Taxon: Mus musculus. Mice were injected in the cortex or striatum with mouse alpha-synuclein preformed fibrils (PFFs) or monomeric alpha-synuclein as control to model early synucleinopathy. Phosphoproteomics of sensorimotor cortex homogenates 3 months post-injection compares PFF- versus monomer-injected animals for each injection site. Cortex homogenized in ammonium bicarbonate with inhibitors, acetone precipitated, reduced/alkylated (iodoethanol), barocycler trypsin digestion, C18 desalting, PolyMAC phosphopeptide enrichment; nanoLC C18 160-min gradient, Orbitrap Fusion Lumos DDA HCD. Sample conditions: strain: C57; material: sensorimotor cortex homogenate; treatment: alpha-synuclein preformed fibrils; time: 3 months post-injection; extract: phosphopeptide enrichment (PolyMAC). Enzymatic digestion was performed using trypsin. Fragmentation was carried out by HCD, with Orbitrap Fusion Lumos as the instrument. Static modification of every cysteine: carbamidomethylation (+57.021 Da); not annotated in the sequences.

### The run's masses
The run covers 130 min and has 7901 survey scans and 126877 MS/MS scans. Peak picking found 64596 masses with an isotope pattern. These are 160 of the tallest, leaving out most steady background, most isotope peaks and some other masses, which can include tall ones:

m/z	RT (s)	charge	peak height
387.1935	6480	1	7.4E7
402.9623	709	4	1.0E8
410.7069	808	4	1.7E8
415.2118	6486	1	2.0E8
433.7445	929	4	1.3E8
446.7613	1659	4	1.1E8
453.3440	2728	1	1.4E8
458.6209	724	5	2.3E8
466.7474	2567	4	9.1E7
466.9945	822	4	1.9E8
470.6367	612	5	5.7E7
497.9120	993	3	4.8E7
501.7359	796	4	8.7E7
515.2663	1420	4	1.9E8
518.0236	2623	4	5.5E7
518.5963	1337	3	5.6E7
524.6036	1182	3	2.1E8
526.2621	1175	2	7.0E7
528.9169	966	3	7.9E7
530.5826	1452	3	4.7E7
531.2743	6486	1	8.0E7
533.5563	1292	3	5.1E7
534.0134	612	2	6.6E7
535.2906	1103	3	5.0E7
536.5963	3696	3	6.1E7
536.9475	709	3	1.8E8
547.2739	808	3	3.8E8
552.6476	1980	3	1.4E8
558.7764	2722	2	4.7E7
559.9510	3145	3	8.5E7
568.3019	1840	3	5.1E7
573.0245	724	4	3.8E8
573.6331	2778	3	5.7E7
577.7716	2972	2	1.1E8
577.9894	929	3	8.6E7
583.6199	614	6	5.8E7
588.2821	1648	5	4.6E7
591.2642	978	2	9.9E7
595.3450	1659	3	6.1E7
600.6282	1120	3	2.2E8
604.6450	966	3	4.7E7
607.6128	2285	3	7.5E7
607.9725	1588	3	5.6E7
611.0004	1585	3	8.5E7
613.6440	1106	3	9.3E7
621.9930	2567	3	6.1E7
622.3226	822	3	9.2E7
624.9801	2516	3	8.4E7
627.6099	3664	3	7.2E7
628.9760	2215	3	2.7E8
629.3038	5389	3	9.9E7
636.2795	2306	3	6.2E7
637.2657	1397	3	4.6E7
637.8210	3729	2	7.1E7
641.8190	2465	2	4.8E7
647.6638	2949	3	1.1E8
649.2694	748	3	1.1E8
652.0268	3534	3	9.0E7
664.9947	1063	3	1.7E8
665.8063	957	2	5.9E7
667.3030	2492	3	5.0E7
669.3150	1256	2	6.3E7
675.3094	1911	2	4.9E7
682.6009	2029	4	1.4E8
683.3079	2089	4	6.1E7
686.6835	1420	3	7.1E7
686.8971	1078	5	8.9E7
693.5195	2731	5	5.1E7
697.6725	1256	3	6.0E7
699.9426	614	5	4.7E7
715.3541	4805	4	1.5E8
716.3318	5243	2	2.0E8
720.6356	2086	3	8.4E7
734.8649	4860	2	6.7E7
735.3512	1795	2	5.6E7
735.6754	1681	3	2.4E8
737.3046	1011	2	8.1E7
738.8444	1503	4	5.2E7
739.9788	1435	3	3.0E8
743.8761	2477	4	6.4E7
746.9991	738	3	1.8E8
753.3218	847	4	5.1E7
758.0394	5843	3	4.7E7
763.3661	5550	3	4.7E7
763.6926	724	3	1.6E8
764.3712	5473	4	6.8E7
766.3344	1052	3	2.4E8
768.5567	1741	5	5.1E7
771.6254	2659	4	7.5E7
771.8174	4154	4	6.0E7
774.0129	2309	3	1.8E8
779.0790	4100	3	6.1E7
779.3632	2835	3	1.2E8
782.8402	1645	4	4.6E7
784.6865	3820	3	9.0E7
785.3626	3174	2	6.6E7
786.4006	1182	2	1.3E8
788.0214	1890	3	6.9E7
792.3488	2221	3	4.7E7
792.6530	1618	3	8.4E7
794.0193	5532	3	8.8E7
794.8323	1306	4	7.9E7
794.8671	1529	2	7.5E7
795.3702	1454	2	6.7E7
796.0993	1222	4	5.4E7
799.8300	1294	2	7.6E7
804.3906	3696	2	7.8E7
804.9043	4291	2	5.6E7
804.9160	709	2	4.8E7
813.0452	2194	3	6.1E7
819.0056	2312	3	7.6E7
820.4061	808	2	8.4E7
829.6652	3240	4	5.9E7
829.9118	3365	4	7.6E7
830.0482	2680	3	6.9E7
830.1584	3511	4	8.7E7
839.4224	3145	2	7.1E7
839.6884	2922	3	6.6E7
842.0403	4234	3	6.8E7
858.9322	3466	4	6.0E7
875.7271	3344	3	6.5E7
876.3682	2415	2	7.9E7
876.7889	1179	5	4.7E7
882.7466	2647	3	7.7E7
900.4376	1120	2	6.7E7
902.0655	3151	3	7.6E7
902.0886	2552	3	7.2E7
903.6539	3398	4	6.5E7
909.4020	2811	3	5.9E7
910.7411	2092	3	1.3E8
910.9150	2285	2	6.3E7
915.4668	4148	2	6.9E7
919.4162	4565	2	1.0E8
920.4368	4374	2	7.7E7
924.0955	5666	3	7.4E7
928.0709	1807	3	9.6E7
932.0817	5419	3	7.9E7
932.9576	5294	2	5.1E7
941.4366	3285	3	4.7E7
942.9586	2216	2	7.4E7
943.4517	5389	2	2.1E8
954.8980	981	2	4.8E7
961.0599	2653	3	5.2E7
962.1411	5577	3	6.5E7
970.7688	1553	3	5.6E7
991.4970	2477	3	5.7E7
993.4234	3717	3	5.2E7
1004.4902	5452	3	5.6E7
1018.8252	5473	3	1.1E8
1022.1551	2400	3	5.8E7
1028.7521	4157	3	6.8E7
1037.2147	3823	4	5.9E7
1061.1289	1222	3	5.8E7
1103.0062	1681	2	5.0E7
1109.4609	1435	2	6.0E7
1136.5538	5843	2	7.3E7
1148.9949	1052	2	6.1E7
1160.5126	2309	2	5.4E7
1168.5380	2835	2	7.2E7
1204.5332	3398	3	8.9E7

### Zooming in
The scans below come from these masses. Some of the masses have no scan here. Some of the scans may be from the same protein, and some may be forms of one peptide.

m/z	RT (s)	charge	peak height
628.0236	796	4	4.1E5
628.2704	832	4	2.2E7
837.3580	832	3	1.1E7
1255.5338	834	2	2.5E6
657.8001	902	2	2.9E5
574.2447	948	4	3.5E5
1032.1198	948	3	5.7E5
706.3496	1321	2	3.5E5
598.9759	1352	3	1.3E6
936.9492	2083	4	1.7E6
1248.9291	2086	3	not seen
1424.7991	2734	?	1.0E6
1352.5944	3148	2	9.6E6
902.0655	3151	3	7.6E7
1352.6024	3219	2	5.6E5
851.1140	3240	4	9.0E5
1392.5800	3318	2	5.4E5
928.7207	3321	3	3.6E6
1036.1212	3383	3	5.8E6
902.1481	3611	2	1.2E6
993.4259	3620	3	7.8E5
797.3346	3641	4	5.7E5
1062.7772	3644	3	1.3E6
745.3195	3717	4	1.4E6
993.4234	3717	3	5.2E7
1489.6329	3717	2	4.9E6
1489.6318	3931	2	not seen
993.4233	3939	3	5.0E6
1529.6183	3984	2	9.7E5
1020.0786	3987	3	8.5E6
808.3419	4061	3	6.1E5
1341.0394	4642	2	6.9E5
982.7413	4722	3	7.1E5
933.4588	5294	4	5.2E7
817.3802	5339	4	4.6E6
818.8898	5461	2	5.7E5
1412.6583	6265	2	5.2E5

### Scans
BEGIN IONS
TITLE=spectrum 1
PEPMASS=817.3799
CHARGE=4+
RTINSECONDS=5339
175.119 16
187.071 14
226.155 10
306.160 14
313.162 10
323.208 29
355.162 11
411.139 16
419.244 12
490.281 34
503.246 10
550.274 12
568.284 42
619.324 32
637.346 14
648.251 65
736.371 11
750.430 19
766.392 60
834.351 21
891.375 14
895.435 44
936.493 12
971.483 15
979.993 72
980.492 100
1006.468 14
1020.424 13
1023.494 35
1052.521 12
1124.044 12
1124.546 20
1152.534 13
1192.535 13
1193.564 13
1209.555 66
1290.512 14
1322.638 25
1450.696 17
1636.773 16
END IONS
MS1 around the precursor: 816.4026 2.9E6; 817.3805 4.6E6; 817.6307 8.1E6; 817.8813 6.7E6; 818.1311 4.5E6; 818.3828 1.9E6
Best candidate: SRS[Phospho]PGTPAGEGSGSPPKWQIGEQEFEALMR
Assignment confidence: 90%
Lower-ranked matches: S[Phospho]RSPGTPAGEGSGSPPKWQIGEQEFEALMR (5%)
Localization is not certain.
Protein: Alpha-adducin (Add1, Q9QYC0)
Ions assigned for the first candidate:
b20-H3PO4^2 980.492
y16^2 979.993
y10 1209.555
b6-H2O 648.251
y6 766.392
y7 895.435
b6-H3PO4 568.284
y8 1023.494
y4 490.281
y5 619.324
internal PPK 323.208
y11 1322.638
b8 834.351
y20^2 M+1 1124.546
internal PPKWQI 750.430
y12 1450.696
b3 411.139
y13 1636.773
y1 175.119
y16-NH3^2 971.483
internal PPKWQ 637.346
b9 891.375
internal GE 187.071
y8-NH3 1006.468
b14-H2O 1290.512
y2 306.160
b10 1020.424
y9 1152.534
y10-NH3 1192.535
y3 419.244
y20^2 1124.044
internal PAGE 355.162
b8-H3PO4 736.371
b3-H3PO4 313.162
y8-H2O^2 503.246
internal PK 226.155

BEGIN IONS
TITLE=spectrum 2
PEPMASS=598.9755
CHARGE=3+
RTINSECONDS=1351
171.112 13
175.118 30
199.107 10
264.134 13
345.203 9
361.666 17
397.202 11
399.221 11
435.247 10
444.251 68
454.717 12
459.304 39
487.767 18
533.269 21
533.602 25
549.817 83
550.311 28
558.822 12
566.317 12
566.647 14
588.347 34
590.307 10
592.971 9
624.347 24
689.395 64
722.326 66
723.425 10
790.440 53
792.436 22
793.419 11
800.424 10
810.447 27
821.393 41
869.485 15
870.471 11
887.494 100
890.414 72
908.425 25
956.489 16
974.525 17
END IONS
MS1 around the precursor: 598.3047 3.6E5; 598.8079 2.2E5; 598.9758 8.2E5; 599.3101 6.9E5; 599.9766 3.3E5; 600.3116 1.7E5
Best candidate: VIRS[Phospho]ADVSPTTEGVKR
Assignment confidence: 99%
Protein: Tripartite motif-containing protein 2 (Trim2, Q9ESN6)
Ions assigned:
y8 887.494
b8-H2O 890.414
y8^2 444.251
b6 722.326
y6 689.395
y7 790.440
b7 821.393
y4 459.304
y5 588.347
y1 175.118
b8-H3PO4 810.447
b8 908.425
b6-H3PO4 624.347
y9^2 487.767
y9 974.525
b6^2 361.666
y8-H2O 869.485
p-H3PO4^3 M+1 566.647
internal PT-CO 171.112
b8^2 454.717
p-H3PO4^3 566.317
y8-NH3 870.471
internal PT 199.107
y8-H2O^2 435.247
y6^2 345.203
p-H2O^3 592.971

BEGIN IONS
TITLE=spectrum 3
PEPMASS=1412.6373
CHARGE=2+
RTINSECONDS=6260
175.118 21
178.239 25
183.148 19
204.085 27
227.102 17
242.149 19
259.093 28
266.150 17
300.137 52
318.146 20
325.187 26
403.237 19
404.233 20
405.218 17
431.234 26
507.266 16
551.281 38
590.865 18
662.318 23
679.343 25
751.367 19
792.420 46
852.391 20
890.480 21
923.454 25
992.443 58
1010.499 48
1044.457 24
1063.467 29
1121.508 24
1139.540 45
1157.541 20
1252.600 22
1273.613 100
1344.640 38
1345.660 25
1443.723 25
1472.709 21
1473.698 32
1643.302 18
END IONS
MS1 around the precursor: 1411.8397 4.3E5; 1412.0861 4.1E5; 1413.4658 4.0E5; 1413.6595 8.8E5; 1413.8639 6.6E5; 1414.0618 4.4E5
Best candidate: VSMILQS[Phospho]PAFCEELESMIQEQFK
Assignment confidence: 90%
Protein: Alpha-adducin (Add1, Q9QYC0)
Ions assigned:
b3-H2O 300.137
y8 1010.499
y6 792.420
y9 1139.540
y4 551.281
b4 431.234
y7 923.454
y5 679.343
y9-H2O 1121.508
y5-NH3 662.318
y10 1252.600
b3 318.146
a4 403.237
y3-NH3 405.218

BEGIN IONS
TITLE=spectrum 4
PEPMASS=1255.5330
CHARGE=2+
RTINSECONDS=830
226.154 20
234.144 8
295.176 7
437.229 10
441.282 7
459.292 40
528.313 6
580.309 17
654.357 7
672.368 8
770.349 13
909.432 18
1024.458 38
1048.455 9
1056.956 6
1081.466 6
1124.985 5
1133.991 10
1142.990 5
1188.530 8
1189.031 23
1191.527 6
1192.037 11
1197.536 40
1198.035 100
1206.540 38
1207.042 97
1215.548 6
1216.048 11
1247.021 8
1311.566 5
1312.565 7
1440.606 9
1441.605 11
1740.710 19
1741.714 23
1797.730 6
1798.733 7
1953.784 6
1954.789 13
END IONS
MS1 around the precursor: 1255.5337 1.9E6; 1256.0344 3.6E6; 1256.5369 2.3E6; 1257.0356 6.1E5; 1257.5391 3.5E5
Best candidate: WLHSGRGDDASEEGQN[Deamidated]GS[Phospho]SPKSK
Assignment confidence: 90%
Protein: Alpha-adducin (Add1, Q9QYC0)
Ions assigned:
p-H3PO4^2 M+1 1207.042
y4 459.292
b9 1024.458
p-H3PO4^2 1206.540
b16 M+1 1741.714
b16 1740.710
b8 909.432
b19-H3PO4 M+1 1954.789
y7 770.349
b13 M+1 1441.605
b3 437.229
b13 1440.606
y2 234.144
p-NH3^2 1247.021
y7-H3PO4 672.368
y4-H2O 441.282
b17 M+1 1798.733
b12 M+1 1312.565
b19-H3PO4 1953.784
y5-H2O 528.313
y21-H3PO4^2 1056.956
b17 1797.730
b12 1311.566

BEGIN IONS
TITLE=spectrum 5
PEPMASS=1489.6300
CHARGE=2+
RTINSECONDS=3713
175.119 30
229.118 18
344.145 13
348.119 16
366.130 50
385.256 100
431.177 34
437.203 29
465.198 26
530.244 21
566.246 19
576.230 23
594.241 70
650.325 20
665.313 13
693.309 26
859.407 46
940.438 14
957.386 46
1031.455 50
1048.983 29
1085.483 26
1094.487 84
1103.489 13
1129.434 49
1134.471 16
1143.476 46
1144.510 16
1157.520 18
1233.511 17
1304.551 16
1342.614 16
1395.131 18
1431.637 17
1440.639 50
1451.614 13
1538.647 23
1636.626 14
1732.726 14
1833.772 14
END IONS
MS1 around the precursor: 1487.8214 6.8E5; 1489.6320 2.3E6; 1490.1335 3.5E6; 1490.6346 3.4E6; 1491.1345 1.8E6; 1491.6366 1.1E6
Best candidate: YSDVEVPASVTGHSFASDGDSGTCS[Phospho]PLR
Assignment confidence: 90%
Lower-ranked matches: YSDVEVPASVTGHSFASDGDSGT[Phospho]CSPLR (5%)
Localization is not certain.
Protein: Alpha-adducin (Add1, Q9QYC0)
Ions assigned for the first candidate:
y3 385.256
y22-H3PO4^2 1094.487
b5 594.241
y10-H3PO4 1031.455
p-H3PO4^2 1440.639
b3 366.130
y10 1129.434
y22^2 1143.476
y8-H3PO4 859.407
y8 957.386
internal SDVE 431.177
y1 175.119
a4 437.203
b4 465.198
b6 693.309
y15-H3PO4 1538.647
b5-H2O 576.230
a5 566.246
internal VE 229.118
y12-H3PO4 1233.511
b3-H2O 348.119
y13-H3PO4 1304.551
y22-H2O^2 1134.471
y15 1636.626
y18-H3PO4 1833.772
y17-H3PO4 1732.726
a6 665.313
internal DVE 344.145
y14-H3PO4 1451.614

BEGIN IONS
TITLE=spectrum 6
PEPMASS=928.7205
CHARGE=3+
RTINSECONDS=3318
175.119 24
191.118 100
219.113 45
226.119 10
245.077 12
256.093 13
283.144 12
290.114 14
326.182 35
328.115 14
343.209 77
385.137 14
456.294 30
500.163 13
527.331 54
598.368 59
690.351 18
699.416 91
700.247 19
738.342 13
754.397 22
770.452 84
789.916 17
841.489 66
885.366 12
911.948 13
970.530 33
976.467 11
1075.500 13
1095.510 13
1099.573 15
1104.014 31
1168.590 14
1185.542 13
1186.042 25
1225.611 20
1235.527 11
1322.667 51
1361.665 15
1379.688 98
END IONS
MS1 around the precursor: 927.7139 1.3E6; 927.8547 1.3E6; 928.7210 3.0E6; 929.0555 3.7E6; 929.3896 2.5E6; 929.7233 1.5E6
Best candidate: AFYGS[Phospho]EEDEAKGPGS[Phospho]EEAATAALPAR
Assignment confidence: 95%
Lower-ranked matches: AFY[Phospho]GSEEDEAKGPGS[Phospho]EEAATAALPAR (5%)
Localization is not certain.
Protein: AP-3 complex subunit beta-2 (Ap3b2, Q9JME5)
Ions assigned for the first candidate:
a2 191.118
y15-H3PO4 1379.688
y7 699.416
y8 770.452
y3 343.209
y9 841.489
y6 598.368
y5 527.331
y14-H3PO4 1322.667
b2 219.113
y3-NH3 326.182
y10 970.530
y4 456.294
y1 175.119
y16-H3PO4^2 754.397
y13-H3PO4 1225.611
y15-H3PO4^2 690.351
y17-H3PO4^2 789.916
y11 1099.573
y12-H3PO4 1168.590
y19-H3PO4^2 911.948
internal ED 245.077
y20-H3PO4^2 976.467

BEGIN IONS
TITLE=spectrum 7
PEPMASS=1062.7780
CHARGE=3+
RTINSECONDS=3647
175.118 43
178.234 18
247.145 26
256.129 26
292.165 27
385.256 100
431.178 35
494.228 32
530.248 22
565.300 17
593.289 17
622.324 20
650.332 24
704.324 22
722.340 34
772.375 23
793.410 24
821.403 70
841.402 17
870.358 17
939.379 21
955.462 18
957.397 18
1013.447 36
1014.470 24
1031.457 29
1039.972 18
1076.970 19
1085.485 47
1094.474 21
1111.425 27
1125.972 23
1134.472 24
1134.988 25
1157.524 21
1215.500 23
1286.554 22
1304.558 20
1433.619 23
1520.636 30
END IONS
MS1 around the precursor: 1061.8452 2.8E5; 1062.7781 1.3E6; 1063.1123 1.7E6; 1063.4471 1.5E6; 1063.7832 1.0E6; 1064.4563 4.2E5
Best candidate: KYSDVEVPASVTGHS[Phospho]FASDGDSGTCS[Phospho]PLR
Assignment confidence: 25%
Lower-ranked matches: KYSDVEVPASVTGHSFASDGDS[Phospho]GTCS[Phospho]PLR (20%); KYSDVEVPAS[Phospho]VTGHSFASDGDSGTCS[Phospho]PLR (20%); KYSDVEVPASVTGHSFAS[Phospho]DGDSGTCS[Phospho]PLR (10%)
Localization is not certain.
Protein: Alpha-adducin (Add1, Q9QYC0), if the peptide is right
Ions assigned for the first candidate:
y3 385.256
b7 821.403
y1 175.118
internal SDVE 431.178
b6 722.340
b4 494.228
y28-H2O^2 1520.636
y10-H3PO4 1031.457
y10-H2O 1111.425
b2 292.165
internal PAS 256.129
a7 793.410
y22-H3PO4^2 1134.472
y7-H3PO4 772.375
b10-NH3^2 530.248
b6-H2O 704.324
y8-H2O 939.379
y13-H3PO4 1304.558
y8 957.397
b5 593.289
a5 565.300
y7 870.358

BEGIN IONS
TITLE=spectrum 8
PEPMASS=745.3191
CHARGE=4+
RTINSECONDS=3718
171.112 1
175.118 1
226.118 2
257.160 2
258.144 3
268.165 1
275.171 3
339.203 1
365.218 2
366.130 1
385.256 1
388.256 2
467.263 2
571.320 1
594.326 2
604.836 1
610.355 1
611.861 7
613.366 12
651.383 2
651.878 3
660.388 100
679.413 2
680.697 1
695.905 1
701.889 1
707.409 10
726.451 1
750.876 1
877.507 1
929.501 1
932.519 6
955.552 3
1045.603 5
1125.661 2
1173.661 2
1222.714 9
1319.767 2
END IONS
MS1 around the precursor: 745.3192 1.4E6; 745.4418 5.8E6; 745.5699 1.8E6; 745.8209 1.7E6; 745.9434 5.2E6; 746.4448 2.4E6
Best candidate: YSDVEVPASVTGHSFASDGDSGTCS[Phospho]PLR
Assignment confidence: 30%
Lower-ranked matches: YSDVEVPASVTGHSFASDGDS[Phospho]GTCSPLR (5%)
Localization is not certain.
Protein: Alpha-adducin (Add1, Q9QYC0), if the peptide is right
Ions assigned for the first candidate:
y3 385.256
b3 366.130
y1 175.118

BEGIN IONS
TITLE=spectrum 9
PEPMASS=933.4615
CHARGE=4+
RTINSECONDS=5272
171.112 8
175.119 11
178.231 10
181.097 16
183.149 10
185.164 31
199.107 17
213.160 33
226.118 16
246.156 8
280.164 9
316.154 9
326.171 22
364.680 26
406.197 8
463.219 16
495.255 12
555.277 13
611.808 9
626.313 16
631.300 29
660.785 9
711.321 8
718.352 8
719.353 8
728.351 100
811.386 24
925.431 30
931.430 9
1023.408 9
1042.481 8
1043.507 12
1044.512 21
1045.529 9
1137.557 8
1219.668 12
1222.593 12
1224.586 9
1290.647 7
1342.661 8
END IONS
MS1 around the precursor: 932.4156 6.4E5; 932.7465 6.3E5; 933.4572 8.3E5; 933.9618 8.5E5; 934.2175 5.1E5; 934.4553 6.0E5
Best candidate: VLLPLDTQALSDTPQTPHDSPALPTVNT[Phospho]PPCQAR
Assignment confidence: 60%
Protein: Rho guanine nucleotide exchange factor 25 (Arhgef25, Q9CWR0), if the peptide is right
Ions assigned:
y6 728.351
b2 213.160
a2 185.164
y8-H3PO4 925.431
y5 631.300
y6^2 364.680
y7-H3PO4 811.386
internal PLD 326.171
internal TP 199.107
internal PQ 226.118
internal TP-H2O 181.097
y8-H3PO4^2 463.219
internal PLDTQA 626.313
internal PLDTQ 555.277
y11-H3PO4 1222.593
y1 175.119
y11-H3PO4^2 611.808
y5^2 316.154
y8 1023.408
y7-H3PO4^2 406.197
y2 246.156
y6-NH3 711.321
internal TP-CO 171.112

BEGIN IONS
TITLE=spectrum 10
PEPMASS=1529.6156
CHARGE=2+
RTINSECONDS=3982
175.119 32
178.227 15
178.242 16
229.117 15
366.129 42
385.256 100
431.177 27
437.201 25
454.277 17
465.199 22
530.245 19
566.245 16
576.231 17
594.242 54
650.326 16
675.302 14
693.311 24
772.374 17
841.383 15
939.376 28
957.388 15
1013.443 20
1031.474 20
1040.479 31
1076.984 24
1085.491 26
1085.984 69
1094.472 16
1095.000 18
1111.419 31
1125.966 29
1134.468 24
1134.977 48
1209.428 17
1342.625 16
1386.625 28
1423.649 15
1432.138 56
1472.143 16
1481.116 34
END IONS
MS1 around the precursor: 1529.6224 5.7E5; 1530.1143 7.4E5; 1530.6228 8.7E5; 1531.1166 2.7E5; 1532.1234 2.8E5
Best candidate: YSDVEVPASVTGHSFASDGDS[Phospho]GTCS[Phospho]PLR
Assignment confidence: 45%
Lower-ranked matches: YSDVEVPASVTGHSFAS[Phospho]DGDSGTCS[Phospho]PLR (25%); YSDVEVPASVTGHS[Phospho]FASDGDSGTCS[Phospho]PLR (10%)
Localization is not certain.
Protein: Alpha-adducin (Add1, Q9QYC0)
Ions assigned for the first candidate:
y3 385.256
b5 594.242
y22-H3PO4^2 M+1 1134.977
b3 366.129
y1 175.119
y10-H3PO4 1111.419
y8-H3PO4 939.376
internal SDVE 431.177
a4 437.201
y22-H3PO4^2 1134.468
b6 693.311
b4 465.199
y7-H3PO4 772.374
y4-H3PO4 454.277
b5-H2O 576.231
a5 566.245
b13 1342.625
internal VE 229.117
y18-H3PO4^2 957.388
b6-H2O 675.302

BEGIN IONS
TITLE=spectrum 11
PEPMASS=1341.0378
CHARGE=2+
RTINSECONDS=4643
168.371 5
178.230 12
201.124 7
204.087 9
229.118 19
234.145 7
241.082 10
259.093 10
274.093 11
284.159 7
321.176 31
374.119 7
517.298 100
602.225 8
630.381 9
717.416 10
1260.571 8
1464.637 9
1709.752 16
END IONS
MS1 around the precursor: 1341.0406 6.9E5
Best candidate: VEEEDTGDPFGFDS[Phospho]DDESLPVSSK
Assignment confidence: 80%
Protein: Wings apart-like protein homolog (Wapl, Q65Z40), if the peptide is right
Ions assigned:
y5 517.298
y3 321.176
b2 229.118
y7 717.416
internal EE 259.093
internal EE-H2O 241.082
y14-H3PO4 1464.637
y6 630.381
b5 602.225
y12-H3PO4 1260.571
internal EED 374.119
a2 201.124
y2 234.145
internal PVS 284.159

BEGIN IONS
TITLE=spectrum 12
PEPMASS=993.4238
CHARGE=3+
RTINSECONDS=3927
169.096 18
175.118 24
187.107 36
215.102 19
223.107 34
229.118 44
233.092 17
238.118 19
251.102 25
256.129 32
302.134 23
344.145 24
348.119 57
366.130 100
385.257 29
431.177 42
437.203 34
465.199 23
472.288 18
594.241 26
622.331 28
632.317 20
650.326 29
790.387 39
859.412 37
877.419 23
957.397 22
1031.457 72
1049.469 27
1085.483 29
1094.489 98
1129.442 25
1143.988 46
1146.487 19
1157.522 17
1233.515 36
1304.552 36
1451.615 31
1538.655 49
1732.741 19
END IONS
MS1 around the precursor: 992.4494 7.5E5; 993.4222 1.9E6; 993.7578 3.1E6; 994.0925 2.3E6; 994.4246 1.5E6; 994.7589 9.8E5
Same neutral mass as scan 5, at another charge, but 4 min later. A modification may sit on another residue here, which would move the fragments between the two sites. Recurring here: scan 5's b3, b4, b5, y1, y3 and y10.
Best candidate: YSDVEVPASVTGHSFASDGDS[Phospho]GTCSPLR
Assignment confidence: 95%
Protein: Alpha-adducin (Add1, Q9QYC0)
Ions assigned:
b3 366.130
y22-H3PO4^2 1094.489
y10-H3PO4 1031.457
b3-H2O 348.119
y15-H3PO4 1538.655
internal VE 229.118
internal SDVE 431.177
y7 790.387
y8-H3PO4 859.412
internal SV 187.107
y13-H3PO4 1304.552
y12-H3PO4 1233.515
a4 437.203
a2 223.107
internal PAS 256.129
y14-H3PO4 1451.615
y3 385.257
b5 594.241
y10 1129.442
b2 251.102
y1 175.118
internal DVE 344.145
internal SDV 302.134
b4 465.199
y5 632.317
internal DV 215.102
y11-H3PO4 1146.487
internal PAS-H2O 238.118
y17-H3PO4 1732.741
internal PA 169.096
y4 472.288
b2-H2O 233.092

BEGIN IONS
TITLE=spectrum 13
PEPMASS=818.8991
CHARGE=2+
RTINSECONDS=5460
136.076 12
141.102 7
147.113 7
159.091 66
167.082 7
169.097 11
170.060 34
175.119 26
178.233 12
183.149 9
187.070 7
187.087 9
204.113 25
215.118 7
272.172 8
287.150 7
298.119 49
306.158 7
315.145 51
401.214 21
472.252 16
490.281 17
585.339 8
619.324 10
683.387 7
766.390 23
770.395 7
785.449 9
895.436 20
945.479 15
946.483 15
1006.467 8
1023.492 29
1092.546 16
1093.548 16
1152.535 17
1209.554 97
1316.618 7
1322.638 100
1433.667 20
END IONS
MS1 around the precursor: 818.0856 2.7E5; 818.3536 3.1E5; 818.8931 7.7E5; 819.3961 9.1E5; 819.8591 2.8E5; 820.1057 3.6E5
Relative to scan 1, the neutral mass is about 1629.71 Da lighter. Recurring here: scan 1's y4, y5, y6, y7, y8, y9, y10 and y11.
Best candidate: WQIGEQEFEALMR
Assignment confidence: 90%
Protein: Alpha-adducin (Add1, Q9QYC0)
Ions assigned:
y11 1322.638
y10 1209.554
W immonium 159.091
b2 315.145
b2-NH3 298.119
y8 1023.492
y1 175.119
y6 766.390
y7 895.436
y12-NH3 1433.667
y4 490.281
y9 1152.535
y5 619.324
y8-NH3 1006.467
a2 287.150
internal GE 187.070
y2 306.158

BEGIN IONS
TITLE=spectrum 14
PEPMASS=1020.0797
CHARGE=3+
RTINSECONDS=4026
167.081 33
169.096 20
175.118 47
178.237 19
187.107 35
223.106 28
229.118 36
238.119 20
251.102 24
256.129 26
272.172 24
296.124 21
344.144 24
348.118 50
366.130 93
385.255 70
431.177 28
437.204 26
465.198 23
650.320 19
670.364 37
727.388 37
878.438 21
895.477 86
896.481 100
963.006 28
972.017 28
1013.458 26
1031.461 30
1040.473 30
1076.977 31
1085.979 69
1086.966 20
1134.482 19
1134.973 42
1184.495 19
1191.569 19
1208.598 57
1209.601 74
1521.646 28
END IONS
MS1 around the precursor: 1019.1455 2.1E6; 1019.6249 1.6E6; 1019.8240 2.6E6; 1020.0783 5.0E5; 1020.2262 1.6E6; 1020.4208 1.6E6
Relative to scan 12, the neutral mass is about 79.97 Da heavier. The peaks in common include that scan's b2, b3, b4, y1 and y3.
Best candidate: YSDVEVPASVTGHSFAS[Phospho]DGDSGTCS[Phospho]PLR
Assignment confidence: 55%
Lower-ranked matches: YSDVEVPASVTGHSFAS[Phospho]DGDS[Phospho]GTCSPLR (15%); YSDVEVPASVTGHSFAS[Phospho]DGDSGT[Phospho]CSPLR (10%)
Localization is not certain.
Protein: Alpha-adducin (Add1, Q9QYC0), if the peptide is right
Ions assigned for the first candidate:
b3 366.130
y3 385.255
b3-H2O 348.118
y1 175.118
y10-H3PO4 1031.461
internal SDVE 431.177
a2 223.106
internal PAS 256.129
a4 437.204
b2 251.102
internal DVE 344.144
b4 465.198
internal PAS-H2O 238.119
y22-H3PO4^2 1134.482

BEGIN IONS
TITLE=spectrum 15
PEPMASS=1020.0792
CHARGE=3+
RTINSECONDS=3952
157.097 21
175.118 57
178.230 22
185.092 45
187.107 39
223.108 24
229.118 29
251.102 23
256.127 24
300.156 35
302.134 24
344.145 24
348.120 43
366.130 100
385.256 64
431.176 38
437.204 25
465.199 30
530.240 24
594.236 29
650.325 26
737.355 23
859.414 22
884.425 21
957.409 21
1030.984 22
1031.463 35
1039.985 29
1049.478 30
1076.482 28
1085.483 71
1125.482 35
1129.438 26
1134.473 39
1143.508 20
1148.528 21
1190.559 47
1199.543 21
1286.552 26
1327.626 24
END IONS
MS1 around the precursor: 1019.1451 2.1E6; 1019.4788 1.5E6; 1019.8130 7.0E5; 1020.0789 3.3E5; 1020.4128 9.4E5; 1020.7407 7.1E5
Relative to scan 12, the neutral mass is about 79.97 Da heavier. The peaks in common include scan 12's b2, b3, b4, b5, y1, y3 and y10.
Best candidate: YSDVEVPASVTGHSFAS[Phospho]DGDSGTCS[Phospho]PLR
Assignment confidence: 50%
Lower-ranked matches: YSDVEVPASVTGHS[Phospho]FASDGDSGTCS[Phospho]PLR (10%); YSDVEVPASVTGHSFAS[Phospho]DGDSGT[Phospho]CSPLR (5%); YSDVEVPASVTGHSFAS[Phospho]DGDS[Phospho]GTCSPLR (5%)
Localization is not certain.
Protein: Alpha-adducin (Add1, Q9QYC0), if the peptide is right
Ions assigned for the first candidate:
b3 366.130
y3 385.256
y1 175.118
b3-H2O 348.120
y22-H3PO4^2 1134.473
internal SDVE 431.176
y10-H3PO4 1031.463
b4 465.199
b5 594.236
y10 1129.438
a4 437.204
a2 223.108
internal PAS 256.127
internal SDV 302.134
internal DVE 344.145
b2 251.102
y8-H3PO4 859.414
b11 1148.528

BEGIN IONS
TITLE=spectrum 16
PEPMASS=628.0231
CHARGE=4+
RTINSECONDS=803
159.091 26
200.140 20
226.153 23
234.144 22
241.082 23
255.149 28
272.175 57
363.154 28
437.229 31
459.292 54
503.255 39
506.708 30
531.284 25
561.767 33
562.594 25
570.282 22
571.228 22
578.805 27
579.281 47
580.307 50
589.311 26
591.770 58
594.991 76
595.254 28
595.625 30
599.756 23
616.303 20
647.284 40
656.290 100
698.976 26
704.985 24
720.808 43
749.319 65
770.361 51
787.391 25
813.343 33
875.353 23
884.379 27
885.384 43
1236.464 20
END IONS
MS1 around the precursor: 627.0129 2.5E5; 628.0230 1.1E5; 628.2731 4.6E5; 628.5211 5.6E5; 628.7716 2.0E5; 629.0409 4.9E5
Relative to scan 4, the neutral mass is about 0.99 Da lighter. Shared peaks include scan 4's b3, y2 and y4.
Best candidate: WLHSGRGDDASEEGQNGSS[Phospho]PKSK
Assignment confidence: 75%
Lower-ranked matches: WLHSGRGDDASEEGQNGS[Phospho]SPKSK (10%)
Localization is not certain.
Protein: Alpha-adducin (Add1, Q9QYC0)
Ions assigned for the first candidate:
b12^2 656.290
b14^2 749.319
b11^2 591.770
a2 272.175
y4 459.292
b13^2 720.808
b12-H2O^2 647.284
b15^2 813.343
b3 437.229
y8 884.379
W immonium 159.091
y11^2 599.756
internal PK 226.153
y2 234.144

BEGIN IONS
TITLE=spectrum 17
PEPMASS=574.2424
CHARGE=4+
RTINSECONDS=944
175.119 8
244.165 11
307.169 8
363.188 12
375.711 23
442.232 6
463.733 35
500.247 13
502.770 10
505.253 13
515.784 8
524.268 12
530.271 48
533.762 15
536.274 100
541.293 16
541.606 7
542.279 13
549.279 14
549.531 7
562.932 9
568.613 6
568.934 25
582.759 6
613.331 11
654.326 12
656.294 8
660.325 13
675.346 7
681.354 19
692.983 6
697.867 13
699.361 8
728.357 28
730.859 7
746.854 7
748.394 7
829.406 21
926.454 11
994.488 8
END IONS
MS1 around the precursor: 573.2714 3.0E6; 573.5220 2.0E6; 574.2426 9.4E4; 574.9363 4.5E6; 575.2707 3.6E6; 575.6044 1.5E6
Best candidate: WLHSGRGDDASEEGQNGSS[Phospho]PK
Assignment confidence: 35%
Lower-ranked matches: WLHSGRGDDASEEGQNGS[Phospho]SPK (10%); WLHS[Phospho]GRGDDASEEGQNGSSPK (5%); WLHSGRGDDAS[Phospho]EEGQNGSSPK (5%)
Localization is not certain.
Protein: Alpha-adducin (Add1, Q9QYC0), if the peptide is right
Ions assigned for the first candidate:
b4 524.268
y2 244.165
b12^2 656.294
b11-H2O^2 582.759

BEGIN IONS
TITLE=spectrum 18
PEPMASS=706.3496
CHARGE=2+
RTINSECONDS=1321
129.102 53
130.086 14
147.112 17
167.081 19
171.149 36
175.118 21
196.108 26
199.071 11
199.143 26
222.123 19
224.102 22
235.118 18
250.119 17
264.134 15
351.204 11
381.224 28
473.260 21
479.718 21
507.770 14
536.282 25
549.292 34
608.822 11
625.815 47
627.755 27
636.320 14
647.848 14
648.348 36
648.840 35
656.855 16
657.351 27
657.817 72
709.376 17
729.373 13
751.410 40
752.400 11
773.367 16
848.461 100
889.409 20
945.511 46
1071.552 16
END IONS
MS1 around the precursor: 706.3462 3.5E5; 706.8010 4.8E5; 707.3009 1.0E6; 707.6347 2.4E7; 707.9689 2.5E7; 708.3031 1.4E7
Best candidate: VVTS[Phospho]PPPTTAPHK
Assignment confidence: 98%
Protein: Alpha-adducin (Add1, Q9QYC0)
Ions assigned:
y8 848.461
y1-H2O 129.102
y9 945.511
y7 751.410
a2 171.149
y3 381.224
b2 199.143
y5-NH3 536.282
y9^2 473.260
y1 147.112
y1-NH3 130.086
y10-H3PO4^2 507.770

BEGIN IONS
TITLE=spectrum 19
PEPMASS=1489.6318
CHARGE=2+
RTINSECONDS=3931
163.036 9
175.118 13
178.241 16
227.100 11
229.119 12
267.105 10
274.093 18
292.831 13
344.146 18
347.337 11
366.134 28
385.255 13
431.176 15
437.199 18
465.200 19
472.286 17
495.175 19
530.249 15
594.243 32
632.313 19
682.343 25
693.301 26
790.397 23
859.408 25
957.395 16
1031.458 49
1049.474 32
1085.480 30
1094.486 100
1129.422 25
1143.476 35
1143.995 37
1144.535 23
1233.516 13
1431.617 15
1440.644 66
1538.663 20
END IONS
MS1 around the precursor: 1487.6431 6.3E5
The same neutral mass as scan 12, at another charge and at about the same time. Recurring here: that scan's b4, b5, y1, y3, y4, y5, y7 and y10.
Best candidate: YSDVEVPASVTGHSFASDGDS[Phospho]GTCSPLR
Assignment confidence: 75%
Lower-ranked matches: YSDVEVPASVTGHSFASDGDSGT[Phospho]CSPLR (10%)
Localization is not certain.
Protein: Alpha-adducin (Add1, Q9QYC0)
Ions assigned for the first candidate:
y22-H3PO4^2 1094.486
p-H3PO4^2 1440.644
y10-H3PO4 1031.458
y22^2 1143.476
b5 594.243
b3 366.134
b6 693.301
y8-H3PO4 859.408
y10 1129.422
y7 790.397
y15-H3PO4 1538.663
b4 465.200
y5 632.313
internal DVE 344.146
a4 437.199
y4 472.286
y8 957.395
internal SDVE 431.176
y12-H3PO4 1233.516
y1 175.118
y3 385.255
internal VE 229.119

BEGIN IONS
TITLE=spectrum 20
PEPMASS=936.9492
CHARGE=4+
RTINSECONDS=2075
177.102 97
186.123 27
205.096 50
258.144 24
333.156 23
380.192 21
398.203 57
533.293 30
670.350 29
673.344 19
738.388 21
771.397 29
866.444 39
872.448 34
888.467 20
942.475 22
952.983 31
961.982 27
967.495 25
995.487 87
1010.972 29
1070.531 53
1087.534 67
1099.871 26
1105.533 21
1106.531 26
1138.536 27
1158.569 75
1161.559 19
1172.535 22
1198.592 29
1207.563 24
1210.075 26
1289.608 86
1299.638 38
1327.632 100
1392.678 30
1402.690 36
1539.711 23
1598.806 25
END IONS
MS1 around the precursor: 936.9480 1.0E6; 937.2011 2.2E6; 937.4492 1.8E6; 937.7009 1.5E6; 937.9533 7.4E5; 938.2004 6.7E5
Best candidate: GFQPSRPTAQQEPDGKPASS[Phospho]PVIMASQTTHKEEK
Assignment confidence: 80%
Lower-ranked matches: GFQPSRPTAQQEPDGKPAS[Phospho]SPVIMASQTTHKEEK (20%)
Localization is not certain.
Protein: Coatomer subunit beta' (Copb2, O55029)
Ions assigned for the first candidate:
b12 1327.632
a2 177.102
y11 1289.608
y10 1158.569
y9 1087.534
internal PTAQ 398.203
b10 1070.531
b2 205.096
a12 1299.638
y12 1402.690
y7 872.448
y4 533.293
b11 1198.592
y6 771.397
y5 670.350
y18^2 1010.972
y18-H3PO4^2 961.982
internal GK 186.123
y14 1598.806
y2-H2O 258.144
b3 333.156
b14 1539.711
b9 942.475
b6 673.344

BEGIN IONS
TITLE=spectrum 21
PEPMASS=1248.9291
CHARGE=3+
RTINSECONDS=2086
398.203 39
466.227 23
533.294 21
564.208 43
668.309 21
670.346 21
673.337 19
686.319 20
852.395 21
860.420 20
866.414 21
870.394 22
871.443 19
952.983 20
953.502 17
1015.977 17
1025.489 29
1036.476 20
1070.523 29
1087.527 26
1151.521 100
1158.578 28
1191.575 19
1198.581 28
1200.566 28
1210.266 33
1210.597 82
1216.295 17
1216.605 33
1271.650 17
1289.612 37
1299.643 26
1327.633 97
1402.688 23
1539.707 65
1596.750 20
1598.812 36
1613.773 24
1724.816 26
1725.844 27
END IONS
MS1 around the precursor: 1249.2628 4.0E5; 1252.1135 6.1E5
Best candidate: GFQPSRPTAQQEPDGKPASS[Phospho]PVIMASQTTHKEEK
Assignment confidence: 80%
Lower-ranked matches: GFQPSRPTAQQEPDGKPAS[Phospho]SPVIMASQTTHKEEK (10%)
Localization is not certain.
Protein: Coatomer subunit beta' (Copb2, O55029)
Ions assigned for the first candidate:
b12 1327.633
b14 1539.707
internal PTAQ 398.203
y11 1289.612
y14 1598.812
b10 1070.523
b11 1198.581
y22-H2O^2 1200.566
y10 1158.578
a12 1299.643
b16 1724.816
y9 1087.527
y12 1402.688
y5 670.346
y4 533.294
b15 1596.750
b6 673.337
b8 871.443

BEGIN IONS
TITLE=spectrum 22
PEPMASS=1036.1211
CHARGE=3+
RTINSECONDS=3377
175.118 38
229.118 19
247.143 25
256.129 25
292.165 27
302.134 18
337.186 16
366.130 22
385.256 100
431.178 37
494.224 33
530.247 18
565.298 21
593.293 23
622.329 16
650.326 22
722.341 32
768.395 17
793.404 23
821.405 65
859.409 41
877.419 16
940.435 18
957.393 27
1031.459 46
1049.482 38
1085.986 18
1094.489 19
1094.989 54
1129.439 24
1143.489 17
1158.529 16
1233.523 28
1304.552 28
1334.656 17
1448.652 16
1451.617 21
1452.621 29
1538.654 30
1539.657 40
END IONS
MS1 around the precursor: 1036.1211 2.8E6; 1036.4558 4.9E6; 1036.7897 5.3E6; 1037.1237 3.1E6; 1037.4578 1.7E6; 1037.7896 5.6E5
Against scan 12, the neutral mass is about 128.09 Da heavier. The peaks in common include that scan's y1, y3 and y10. Shifted by that mass: scan 12's b3 to 494.224 (b4 here), b4 to 593.293 (b5 here), b5 to 722.341 (b6 here).
Best candidate: KYSDVEVPASVTGHSFASDGDSGTCS[Phospho]PLR
Assignment confidence: 75%
Lower-ranked matches: KYSDVEVPASVTGHSFASDGDSGT[Phospho]CSPLR (5%); KYSDVEVPASVTGHSFASDGDS[Phospho]GTCSPLR (5%)
Localization is not certain.
Protein: Alpha-adducin (Add1, Q9QYC0)
Ions assigned for the first candidate:
y3 385.256
b7 821.405
y10-H3PO4 1031.459
y8-H3PO4 859.409
y15-H3PO4 M+1 1539.657
y1 175.118
internal SDVE 431.178
b4 494.224
b6 722.341
y15-H3PO4 1538.654
y14-H3PO4 M+1 1452.621
y12-H3PO4 1233.523
y13-H3PO4 1304.552
b2 292.165
y8 957.393
internal PAS 256.129
y10 1129.439
a7 793.404
b5 593.293
internal YSD 366.130
y14-H3PO4 1451.617
a5 565.298
internal VE 229.118
y22-H3PO4^2 1094.489
internal SDV 302.134
b10-NH3^2 530.247
y22^2 1143.489

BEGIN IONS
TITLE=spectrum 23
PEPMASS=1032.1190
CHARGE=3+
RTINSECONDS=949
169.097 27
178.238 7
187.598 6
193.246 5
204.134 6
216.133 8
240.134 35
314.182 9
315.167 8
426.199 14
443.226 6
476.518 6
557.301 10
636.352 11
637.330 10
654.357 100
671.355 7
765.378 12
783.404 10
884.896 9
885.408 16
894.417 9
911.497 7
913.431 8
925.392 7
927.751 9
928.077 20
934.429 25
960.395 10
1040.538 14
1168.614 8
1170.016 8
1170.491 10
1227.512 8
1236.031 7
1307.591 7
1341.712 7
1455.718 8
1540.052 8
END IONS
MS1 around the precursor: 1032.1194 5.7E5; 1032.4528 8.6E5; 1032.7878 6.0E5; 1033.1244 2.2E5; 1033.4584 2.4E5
Best candidate: SKPAAADS[Phospho]EGEEEEEDTAKEKEPPQQGK
Assignment confidence: 65%
Lower-ranked matches: SKPAAADSEGEEEEEDT[Phospho]AKEKEPPQQGK (25%)
Localization is not certain.
Protein: ATP-binding cassette sub-family F member 1 (Abcf1, Q6P542)
Ions assigned for the first candidate:
y6 654.357
internal PAA 240.134
internal PA 169.097
internal PAAAD 426.199
y9 1040.538
y7-H2O 765.378
y6-NH3 637.330
y5 557.301
y7 783.404
y3-H2O 314.182
y3-NH3 315.167
y13 1455.718
y16-NH3^2 913.431
y21^2 1227.512
y10 1168.614
b2 216.133
y22-H3PO4^2 1236.031
y8 911.497
y2 204.134
y4-NH3 443.226

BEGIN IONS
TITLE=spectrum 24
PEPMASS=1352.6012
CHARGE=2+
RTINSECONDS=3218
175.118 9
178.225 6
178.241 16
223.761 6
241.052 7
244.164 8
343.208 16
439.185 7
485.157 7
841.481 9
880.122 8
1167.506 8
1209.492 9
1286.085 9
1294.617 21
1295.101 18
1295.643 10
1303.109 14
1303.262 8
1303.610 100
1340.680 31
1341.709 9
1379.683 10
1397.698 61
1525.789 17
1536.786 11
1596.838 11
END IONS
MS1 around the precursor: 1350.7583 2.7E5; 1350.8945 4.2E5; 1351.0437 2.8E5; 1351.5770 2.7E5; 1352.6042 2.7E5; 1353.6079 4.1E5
Compared with scan 6, the neutral mass is about 79.95 Da lighter. Shared peaks include scan 6's y1, y3 and y9.
Best candidate: AFYGS[Phospho]EEDEAKGPGSEEAATAALPAR
Assignment confidence: 75%
Lower-ranked matches: AFY[Phospho]GSEEDEAKGPGSEEAATAALPAR (15%)
Localization is not certain.
Protein: AP-3 complex subunit beta-2 (Ap3b2, Q9JME5)
Ions assigned for the first candidate:
p-H3PO4^2 1303.610
y15 1397.698
y14 1340.680
y16 1525.789
y3 343.208
y17 1596.838
y15-H2O 1379.683
y1 175.118
y9 841.481
b11-H3PO4 1209.492

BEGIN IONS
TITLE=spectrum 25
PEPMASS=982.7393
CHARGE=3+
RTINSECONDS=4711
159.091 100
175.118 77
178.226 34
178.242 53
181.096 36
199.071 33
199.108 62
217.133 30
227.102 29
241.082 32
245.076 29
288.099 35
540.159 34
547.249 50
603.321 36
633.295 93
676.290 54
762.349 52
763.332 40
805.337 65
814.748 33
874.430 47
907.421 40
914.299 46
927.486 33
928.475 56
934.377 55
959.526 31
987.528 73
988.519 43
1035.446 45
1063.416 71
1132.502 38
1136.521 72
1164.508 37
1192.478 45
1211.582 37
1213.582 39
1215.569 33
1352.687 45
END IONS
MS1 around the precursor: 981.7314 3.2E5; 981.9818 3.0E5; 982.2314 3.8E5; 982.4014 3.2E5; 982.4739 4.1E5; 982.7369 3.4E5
Best candidate: AKGGNVFEALIQDDS[Phospho]EEEEEEEENR
Assignment confidence: 90%
Protein: ATP-binding cassette sub-family F member 1 (Abcf1, Q6P542)
Ions assigned:
y1 175.118
b10 987.528
y8 1063.416
y6 805.337
y7 934.377
y5 676.290
y4 547.249
b9 874.430
y9 1192.478

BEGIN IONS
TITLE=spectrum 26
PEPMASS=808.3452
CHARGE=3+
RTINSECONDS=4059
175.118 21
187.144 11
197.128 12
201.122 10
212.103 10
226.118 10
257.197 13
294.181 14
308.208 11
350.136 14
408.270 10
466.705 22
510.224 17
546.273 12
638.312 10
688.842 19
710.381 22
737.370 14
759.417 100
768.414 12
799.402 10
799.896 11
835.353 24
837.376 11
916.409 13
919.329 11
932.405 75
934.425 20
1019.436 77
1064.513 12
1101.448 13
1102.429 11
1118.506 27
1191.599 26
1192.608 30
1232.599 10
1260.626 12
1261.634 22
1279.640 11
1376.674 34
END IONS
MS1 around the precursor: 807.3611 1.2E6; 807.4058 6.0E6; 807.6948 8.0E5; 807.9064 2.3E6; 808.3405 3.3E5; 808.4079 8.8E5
Best candidate: STS[Phospho]PHDVDLCLVSPCEFSHR
Assignment confidence: 60%
Lower-ranked matches: S[Phospho]TSPHDVDLCLVSPCEFSHR (20%); ST[Phospho]SPHDVDLCLVSPCEFSHR (10%)
Localization is not certain.
Protein: Microtubule-associated protein 1S (Map1s, Q8C052)
Ions assigned for the first candidate:
y8 1019.436
y7 932.405
y9 1118.506
y6 835.353
y7^2 466.705
y1 175.118
b9-H3PO4 934.425
y8^2 510.224
y4 546.273
b8 919.329

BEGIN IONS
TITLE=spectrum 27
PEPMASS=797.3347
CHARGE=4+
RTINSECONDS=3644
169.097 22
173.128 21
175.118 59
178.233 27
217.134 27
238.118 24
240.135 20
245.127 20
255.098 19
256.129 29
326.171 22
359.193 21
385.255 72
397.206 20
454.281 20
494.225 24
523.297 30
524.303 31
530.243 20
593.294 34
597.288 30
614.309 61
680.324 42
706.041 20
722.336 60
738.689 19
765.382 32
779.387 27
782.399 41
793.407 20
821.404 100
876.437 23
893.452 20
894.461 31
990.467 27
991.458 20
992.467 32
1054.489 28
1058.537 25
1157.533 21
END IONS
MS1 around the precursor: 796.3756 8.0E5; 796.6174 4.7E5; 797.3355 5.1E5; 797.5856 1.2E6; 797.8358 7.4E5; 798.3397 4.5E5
Best candidate: KYSDVEVPASVTGHSFASDGDS[Phospho]GTCS[Phospho]PLR
Assignment confidence: 40%
Lower-ranked matches: KYSDVEVPASVTGHSFAS[Phospho]DGDSGTCS[Phospho]PLR (35%); KYSDVEVPAS[Phospho]VTGHSFASDGDSGTCS[Phospho]PLR (5%)
Localization is not certain.
Protein: Alpha-adducin (Add1, Q9QYC0), if the peptide is right
Ions assigned for the first candidate:
b7 821.404
y3 385.255
y5-H3PO4 614.309
b6 722.336
y1 175.118
b5 593.294
internal PAS 256.129
b15^2 779.387
internal PAS-H2O 238.118
b4 494.225
internal EVP 326.171
internal ASVT 359.193
y4-H3PO4 454.281
internal EVPA 397.206
a7 793.407

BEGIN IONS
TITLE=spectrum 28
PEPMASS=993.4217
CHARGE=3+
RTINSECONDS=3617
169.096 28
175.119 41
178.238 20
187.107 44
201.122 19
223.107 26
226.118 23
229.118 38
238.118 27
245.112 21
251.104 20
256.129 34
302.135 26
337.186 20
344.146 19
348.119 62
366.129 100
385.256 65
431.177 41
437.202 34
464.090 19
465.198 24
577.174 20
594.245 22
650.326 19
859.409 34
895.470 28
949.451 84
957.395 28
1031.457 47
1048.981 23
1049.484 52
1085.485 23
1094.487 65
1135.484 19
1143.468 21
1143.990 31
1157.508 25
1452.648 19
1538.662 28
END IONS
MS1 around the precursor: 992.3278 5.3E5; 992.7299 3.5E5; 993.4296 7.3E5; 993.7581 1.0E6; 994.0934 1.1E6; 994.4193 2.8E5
The same neutral mass as scan 5, at another charge, but 2 min earlier. Shared peaks include scan 5's b3, b4, b5, y1, y3, y8 and y22^2.
Best candidate: YSDVEVPASVTGHSFASDGDSGTCS[Phospho]PLR
Assignment confidence: 70%
Lower-ranked matches: YSDVEVPASVTGHSFASDGDSGT[Phospho]CSPLR (10%); YSDVEVPASVTGHSFASDGDS[Phospho]GTCSPLR (5%)
Localization is not certain.
Protein: Alpha-adducin (Add1, Q9QYC0)
Ions assigned for the first candidate:
b3 366.129
y3 385.256
y22-H3PO4^2 1094.487
b3-H2O 348.119
y10-H3PO4 1031.457
internal SV 187.107
internal SDVE 431.177
y1 175.119
internal VE 229.118
internal PAS 256.129
a4 437.202
y8-H3PO4 859.409
internal PA 169.096
y8 957.395
y15-H3PO4 1538.662
internal PAS-H2O 238.118
internal SDV 302.135
a2 223.107
b4 465.198
b5 594.245
y22^2 1143.468
b2 251.104
internal DVE 344.146
internal VT 201.122

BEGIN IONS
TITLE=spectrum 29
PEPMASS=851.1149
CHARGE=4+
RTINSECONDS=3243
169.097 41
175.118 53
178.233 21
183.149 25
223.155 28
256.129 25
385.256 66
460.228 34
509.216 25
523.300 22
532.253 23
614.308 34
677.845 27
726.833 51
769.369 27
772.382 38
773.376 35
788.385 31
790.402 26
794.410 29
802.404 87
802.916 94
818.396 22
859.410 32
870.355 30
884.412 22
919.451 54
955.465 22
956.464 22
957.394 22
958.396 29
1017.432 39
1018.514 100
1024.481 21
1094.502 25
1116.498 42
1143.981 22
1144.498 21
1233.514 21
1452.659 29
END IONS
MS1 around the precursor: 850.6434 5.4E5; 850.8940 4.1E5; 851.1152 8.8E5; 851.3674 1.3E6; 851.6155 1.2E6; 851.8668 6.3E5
Against scan 12, the neutral mass is about 423.18 Da heavier. Recurring here: that scan's y1 and y3. Moved by the same mass: that scan's b5 to 1017.432 (b8 here).
Best candidate: SKKYS[Phospho]DVEVPASVTGHSFASDGDSGTCS[Phospho]PLR
Assignment confidence: 55%
Lower-ranked matches: S[Phospho]KKYSDVEVPASVTGHSFASDGDSGTCS[Phospho]PLR (30%)
Localization is not certain.
Protein: Alpha-adducin (Add1, Q9QYC0)
Ions assigned for the first candidate:
b9-H3PO4 1018.514
y3 385.256
b8-H3PO4 919.451
y1 175.118
b13-H2O^2 726.833
b9 1116.498
internal PA 169.097
b8 1017.432
y7-H3PO4 772.382
b8-H3PO4^2 460.228
y5-H3PO4 614.308
y8-H3PO4 859.410
y7 870.355
b13-H2O 1452.659
b7-H3PO4 790.402
internal PAS 256.129
y22-H3PO4^2 1094.502
b8^2 509.216
y8 957.394
y12-H3PO4 1233.514

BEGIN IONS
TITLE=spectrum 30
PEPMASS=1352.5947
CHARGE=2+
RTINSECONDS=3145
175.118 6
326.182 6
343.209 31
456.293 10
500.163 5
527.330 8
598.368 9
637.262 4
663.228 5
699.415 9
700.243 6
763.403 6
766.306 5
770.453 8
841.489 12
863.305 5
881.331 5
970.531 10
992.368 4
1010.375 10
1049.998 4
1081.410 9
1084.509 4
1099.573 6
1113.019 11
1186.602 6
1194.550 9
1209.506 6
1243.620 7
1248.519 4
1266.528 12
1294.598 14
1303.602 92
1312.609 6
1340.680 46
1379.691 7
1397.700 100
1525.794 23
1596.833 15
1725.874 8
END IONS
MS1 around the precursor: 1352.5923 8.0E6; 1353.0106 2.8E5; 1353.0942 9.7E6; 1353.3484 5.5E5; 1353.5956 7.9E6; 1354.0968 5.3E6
Relative to scan 6, the neutral mass is about 79.96 Da lighter. The peaks in common include that scan's y4, y5, y6, y7, y8, y9, y10 and y11.
Best candidate: AFYGS[Phospho]EEDEAKGPGSEEAATAALPAR
Assignment confidence: 99%
Protein: AP-3 complex subunit beta-2 (Ap3b2, Q9JME5)
Ions assigned:
y15 1397.700
p-H3PO4^2 1303.602
y14 1340.680
y3 343.209
y16 1525.794
y17 1596.833
b12-H3PO4 1266.528
y9 841.489
y23-H3PO4^2 1113.019
b9-H3PO4 1010.375
y10 970.531
y4 456.293
b10-H3PO4 1081.410
y24-H3PO4^2 1194.550
y6 598.368
y7 699.415
y5 527.330
y8 770.453
y18 1725.874
y13 1243.620
y15-H2O 1379.691
y12 1186.602
b11-H3PO4 1209.506
y11 1099.573
y3-NH3 326.182
y16^2 763.403
y1 175.118
b8-H3PO4 881.331
b7-H3PO4 766.306
y22-H3PO4^2 1084.509
b6-H3PO4 637.262
y21^2 1049.998

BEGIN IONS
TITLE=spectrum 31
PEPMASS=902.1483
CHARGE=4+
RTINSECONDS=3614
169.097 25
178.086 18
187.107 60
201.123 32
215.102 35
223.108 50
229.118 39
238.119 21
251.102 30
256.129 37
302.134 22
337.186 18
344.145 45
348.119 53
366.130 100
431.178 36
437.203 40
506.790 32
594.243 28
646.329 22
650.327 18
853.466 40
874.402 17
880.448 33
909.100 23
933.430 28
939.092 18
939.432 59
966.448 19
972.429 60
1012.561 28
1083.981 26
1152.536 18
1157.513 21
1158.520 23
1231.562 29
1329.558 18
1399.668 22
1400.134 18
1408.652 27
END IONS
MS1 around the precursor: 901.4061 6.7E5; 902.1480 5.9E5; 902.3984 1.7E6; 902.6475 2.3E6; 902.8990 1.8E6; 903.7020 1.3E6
Best candidate: YSDVEVPASVTGHSFAS[Phospho]DGDSGTCSPLRHSFQK
Assignment confidence: 20%
Lower-ranked matches: YSDVEVPASVTGHSFASDGDSGTCS[Phospho]PLRHSFQK (15%); YSDVEVPASVTGHSFASDGDS[Phospho]GTCSPLRHSFQK (5%); YSDVEVPASVTGHS[Phospho]FASDGDSGTCSPLRHSFQK (5%)
Localization is not certain.
Protein: Alpha-adducin (Add1, Q9QYC0), if the peptide is right
Ions assigned for the first candidate:
b3 366.130
b3-H2O 348.119
a2 223.108
internal DVE 344.145
internal PAS 256.129
internal SDVE 431.178
y8^2 506.790
b2 251.102
y8 1012.561
b5 594.243
y12-H2O 1399.668
y5 646.329
internal SDV 302.134
internal PAS-H2O 238.119
y18-H3PO4^2 966.448
y24^2 1329.558

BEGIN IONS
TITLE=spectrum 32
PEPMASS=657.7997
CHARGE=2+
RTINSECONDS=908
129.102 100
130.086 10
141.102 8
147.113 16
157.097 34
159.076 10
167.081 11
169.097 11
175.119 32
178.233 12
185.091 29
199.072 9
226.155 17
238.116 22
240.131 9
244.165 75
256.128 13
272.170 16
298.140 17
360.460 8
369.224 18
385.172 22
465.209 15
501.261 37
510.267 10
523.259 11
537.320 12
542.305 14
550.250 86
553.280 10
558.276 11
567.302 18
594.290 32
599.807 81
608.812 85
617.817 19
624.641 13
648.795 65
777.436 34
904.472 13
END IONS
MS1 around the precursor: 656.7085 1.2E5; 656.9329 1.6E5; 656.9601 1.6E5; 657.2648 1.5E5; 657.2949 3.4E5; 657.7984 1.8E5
Best candidate: unidentified

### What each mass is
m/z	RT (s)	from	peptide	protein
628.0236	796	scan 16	WLHSGRGDDASEEGQNGSS[Phospho]PKSK (site uncertain)	Add1
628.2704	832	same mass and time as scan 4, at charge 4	WLHSGRGDDASEEGQN[Deamidated]GS[Phospho]SPKSK	Add1
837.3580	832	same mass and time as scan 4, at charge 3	WLHSGRGDDASEEGQN[Deamidated]GS[Phospho]SPKSK	Add1
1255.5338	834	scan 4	WLHSGRGDDASEEGQN[Deamidated]GS[Phospho]SPKSK	Add1
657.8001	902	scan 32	not assigned	-
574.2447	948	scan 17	WLHSGRGDDASEEGQNGSS[Phospho]PK (only a guess)	Add1, if the peptide is right
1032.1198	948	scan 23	SKPAAADS[Phospho]EGEEEEEDTAKEKEPPQQGK (site uncertain)	Abcf1
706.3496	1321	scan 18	VVTS[Phospho]PPPTTAPHK	Add1
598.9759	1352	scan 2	VIRS[Phospho]ADVSPTTEGVKR	Trim2
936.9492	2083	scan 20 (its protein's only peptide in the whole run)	GFQPSRPTAQQEPDGKPASS[Phospho]PVIMASQTTHKEEK (site uncertain)	Copb2 (rests on one peptide)
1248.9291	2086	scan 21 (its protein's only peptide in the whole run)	GFQPSRPTAQQEPDGKPASS[Phospho]PVIMASQTTHKEEK (site uncertain)	Copb2 (rests on one peptide)
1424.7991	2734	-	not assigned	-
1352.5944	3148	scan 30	AFYGS[Phospho]EEDEAKGPGSEEAATAALPAR	Ap3b2
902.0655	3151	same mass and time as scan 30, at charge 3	AFYGS[Phospho]EEDEAKGPGSEEAATAALPAR	Ap3b2
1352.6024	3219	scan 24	AFYGS[Phospho]EEDEAKGPGSEEAATAALPAR (site uncertain)	Ap3b2
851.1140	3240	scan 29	SKKYS[Phospho]DVEVPASVTGHSFASDGDSGTCS[Phospho]PLR (site uncertain)	Add1
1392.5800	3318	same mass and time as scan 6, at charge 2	AFYGS[Phospho]EEDEAKGPGS[Phospho]EEAATAALPAR (site uncertain)	Ap3b2
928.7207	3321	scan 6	AFYGS[Phospho]EEDEAKGPGS[Phospho]EEAATAALPAR (site uncertain)	Ap3b2
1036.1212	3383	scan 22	KYSDVEVPASVTGHSFASDGDSGTCS[Phospho]PLR (site uncertain)	Add1
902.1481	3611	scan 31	YSDVEVPASVTGHSFAS[Phospho]DGDSGTCSPLRHSFQK (only a guess)	Add1, if the peptide is right
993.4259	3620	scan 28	YSDVEVPASVTGHSFASDGDSGTCS[Phospho]PLR (site uncertain)	Add1
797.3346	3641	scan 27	KYSDVEVPASVTGHSFASDGDS[Phospho]GTCS[Phospho]PLR (only a guess)	Add1, if the peptide is right
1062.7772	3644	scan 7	KYSDVEVPASVTGHS[Phospho]FASDGDSGTCS[Phospho]PLR (only a guess)	Add1, if the peptide is right
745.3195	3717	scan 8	YSDVEVPASVTGHSFASDGDSGTCS[Phospho]PLR (only a guess)	Add1, if the peptide is right
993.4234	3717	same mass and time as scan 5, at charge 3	YSDVEVPASVTGHSFASDGDSGTCS[Phospho]PLR (site uncertain)	Add1
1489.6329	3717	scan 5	YSDVEVPASVTGHSFASDGDSGTCS[Phospho]PLR (site uncertain)	Add1
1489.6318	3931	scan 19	YSDVEVPASVTGHSFASDGDS[Phospho]GTCSPLR (site uncertain)	Add1
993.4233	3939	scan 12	YSDVEVPASVTGHSFASDGDS[Phospho]GTCSPLR	Add1
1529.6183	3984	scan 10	YSDVEVPASVTGHSFASDGDS[Phospho]GTCS[Phospho]PLR (site uncertain)	Add1
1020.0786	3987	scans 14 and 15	YSDVEVPASVTGHSFAS[Phospho]DGDSGTCS[Phospho]PLR (uncertain)	Add1, if the peptide is right
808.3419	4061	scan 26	STS[Phospho]PHDVDLCLVSPCEFSHR (site uncertain)	Map1s
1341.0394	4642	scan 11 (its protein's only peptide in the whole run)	VEEEDTGDPFGFDS[Phospho]DDESLPVSSK (uncertain)	Wapl, if the peptide is right (rests on one peptide)
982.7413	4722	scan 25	AKGGNVFEALIQDDS[Phospho]EEEEEEEENR	Abcf1
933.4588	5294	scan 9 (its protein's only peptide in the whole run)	VLLPLDTQALSDTPQTPHDSPALPTVNT[Phospho]PPCQAR (uncertain)	Arhgef25, if the peptide is right (rests on one peptide)
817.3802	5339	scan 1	SRS[Phospho]PGTPAGEGSGSPPKWQIGEQEFEALMR (site uncertain)	Add1
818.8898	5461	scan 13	WQIGEQEFEALMR	Add1
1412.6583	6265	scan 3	VSMILQS[Phospho]PAFCEELESMIQEQFK	Add1

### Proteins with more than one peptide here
- Scans 1, 3, 4, 5, 10, 12, 13, 16, 18, 19, 22, 28 and 29: 8 peptides of Alpha-adducin (Add1, Q9QYC0). These scans cover residues 9-21, 58-80, 353-382, 404-434 and 447-469 of its 735 residues. Scans 7, 8, 14, 15, 17, 27 and 31 may belong here too.
- Scans 23 and 25: 2 peptides of ATP-binding cassette sub-family F member 1 (Abcf1, Q6P542). These scans cover residues 124-148 and 187-214 of its 837 residues.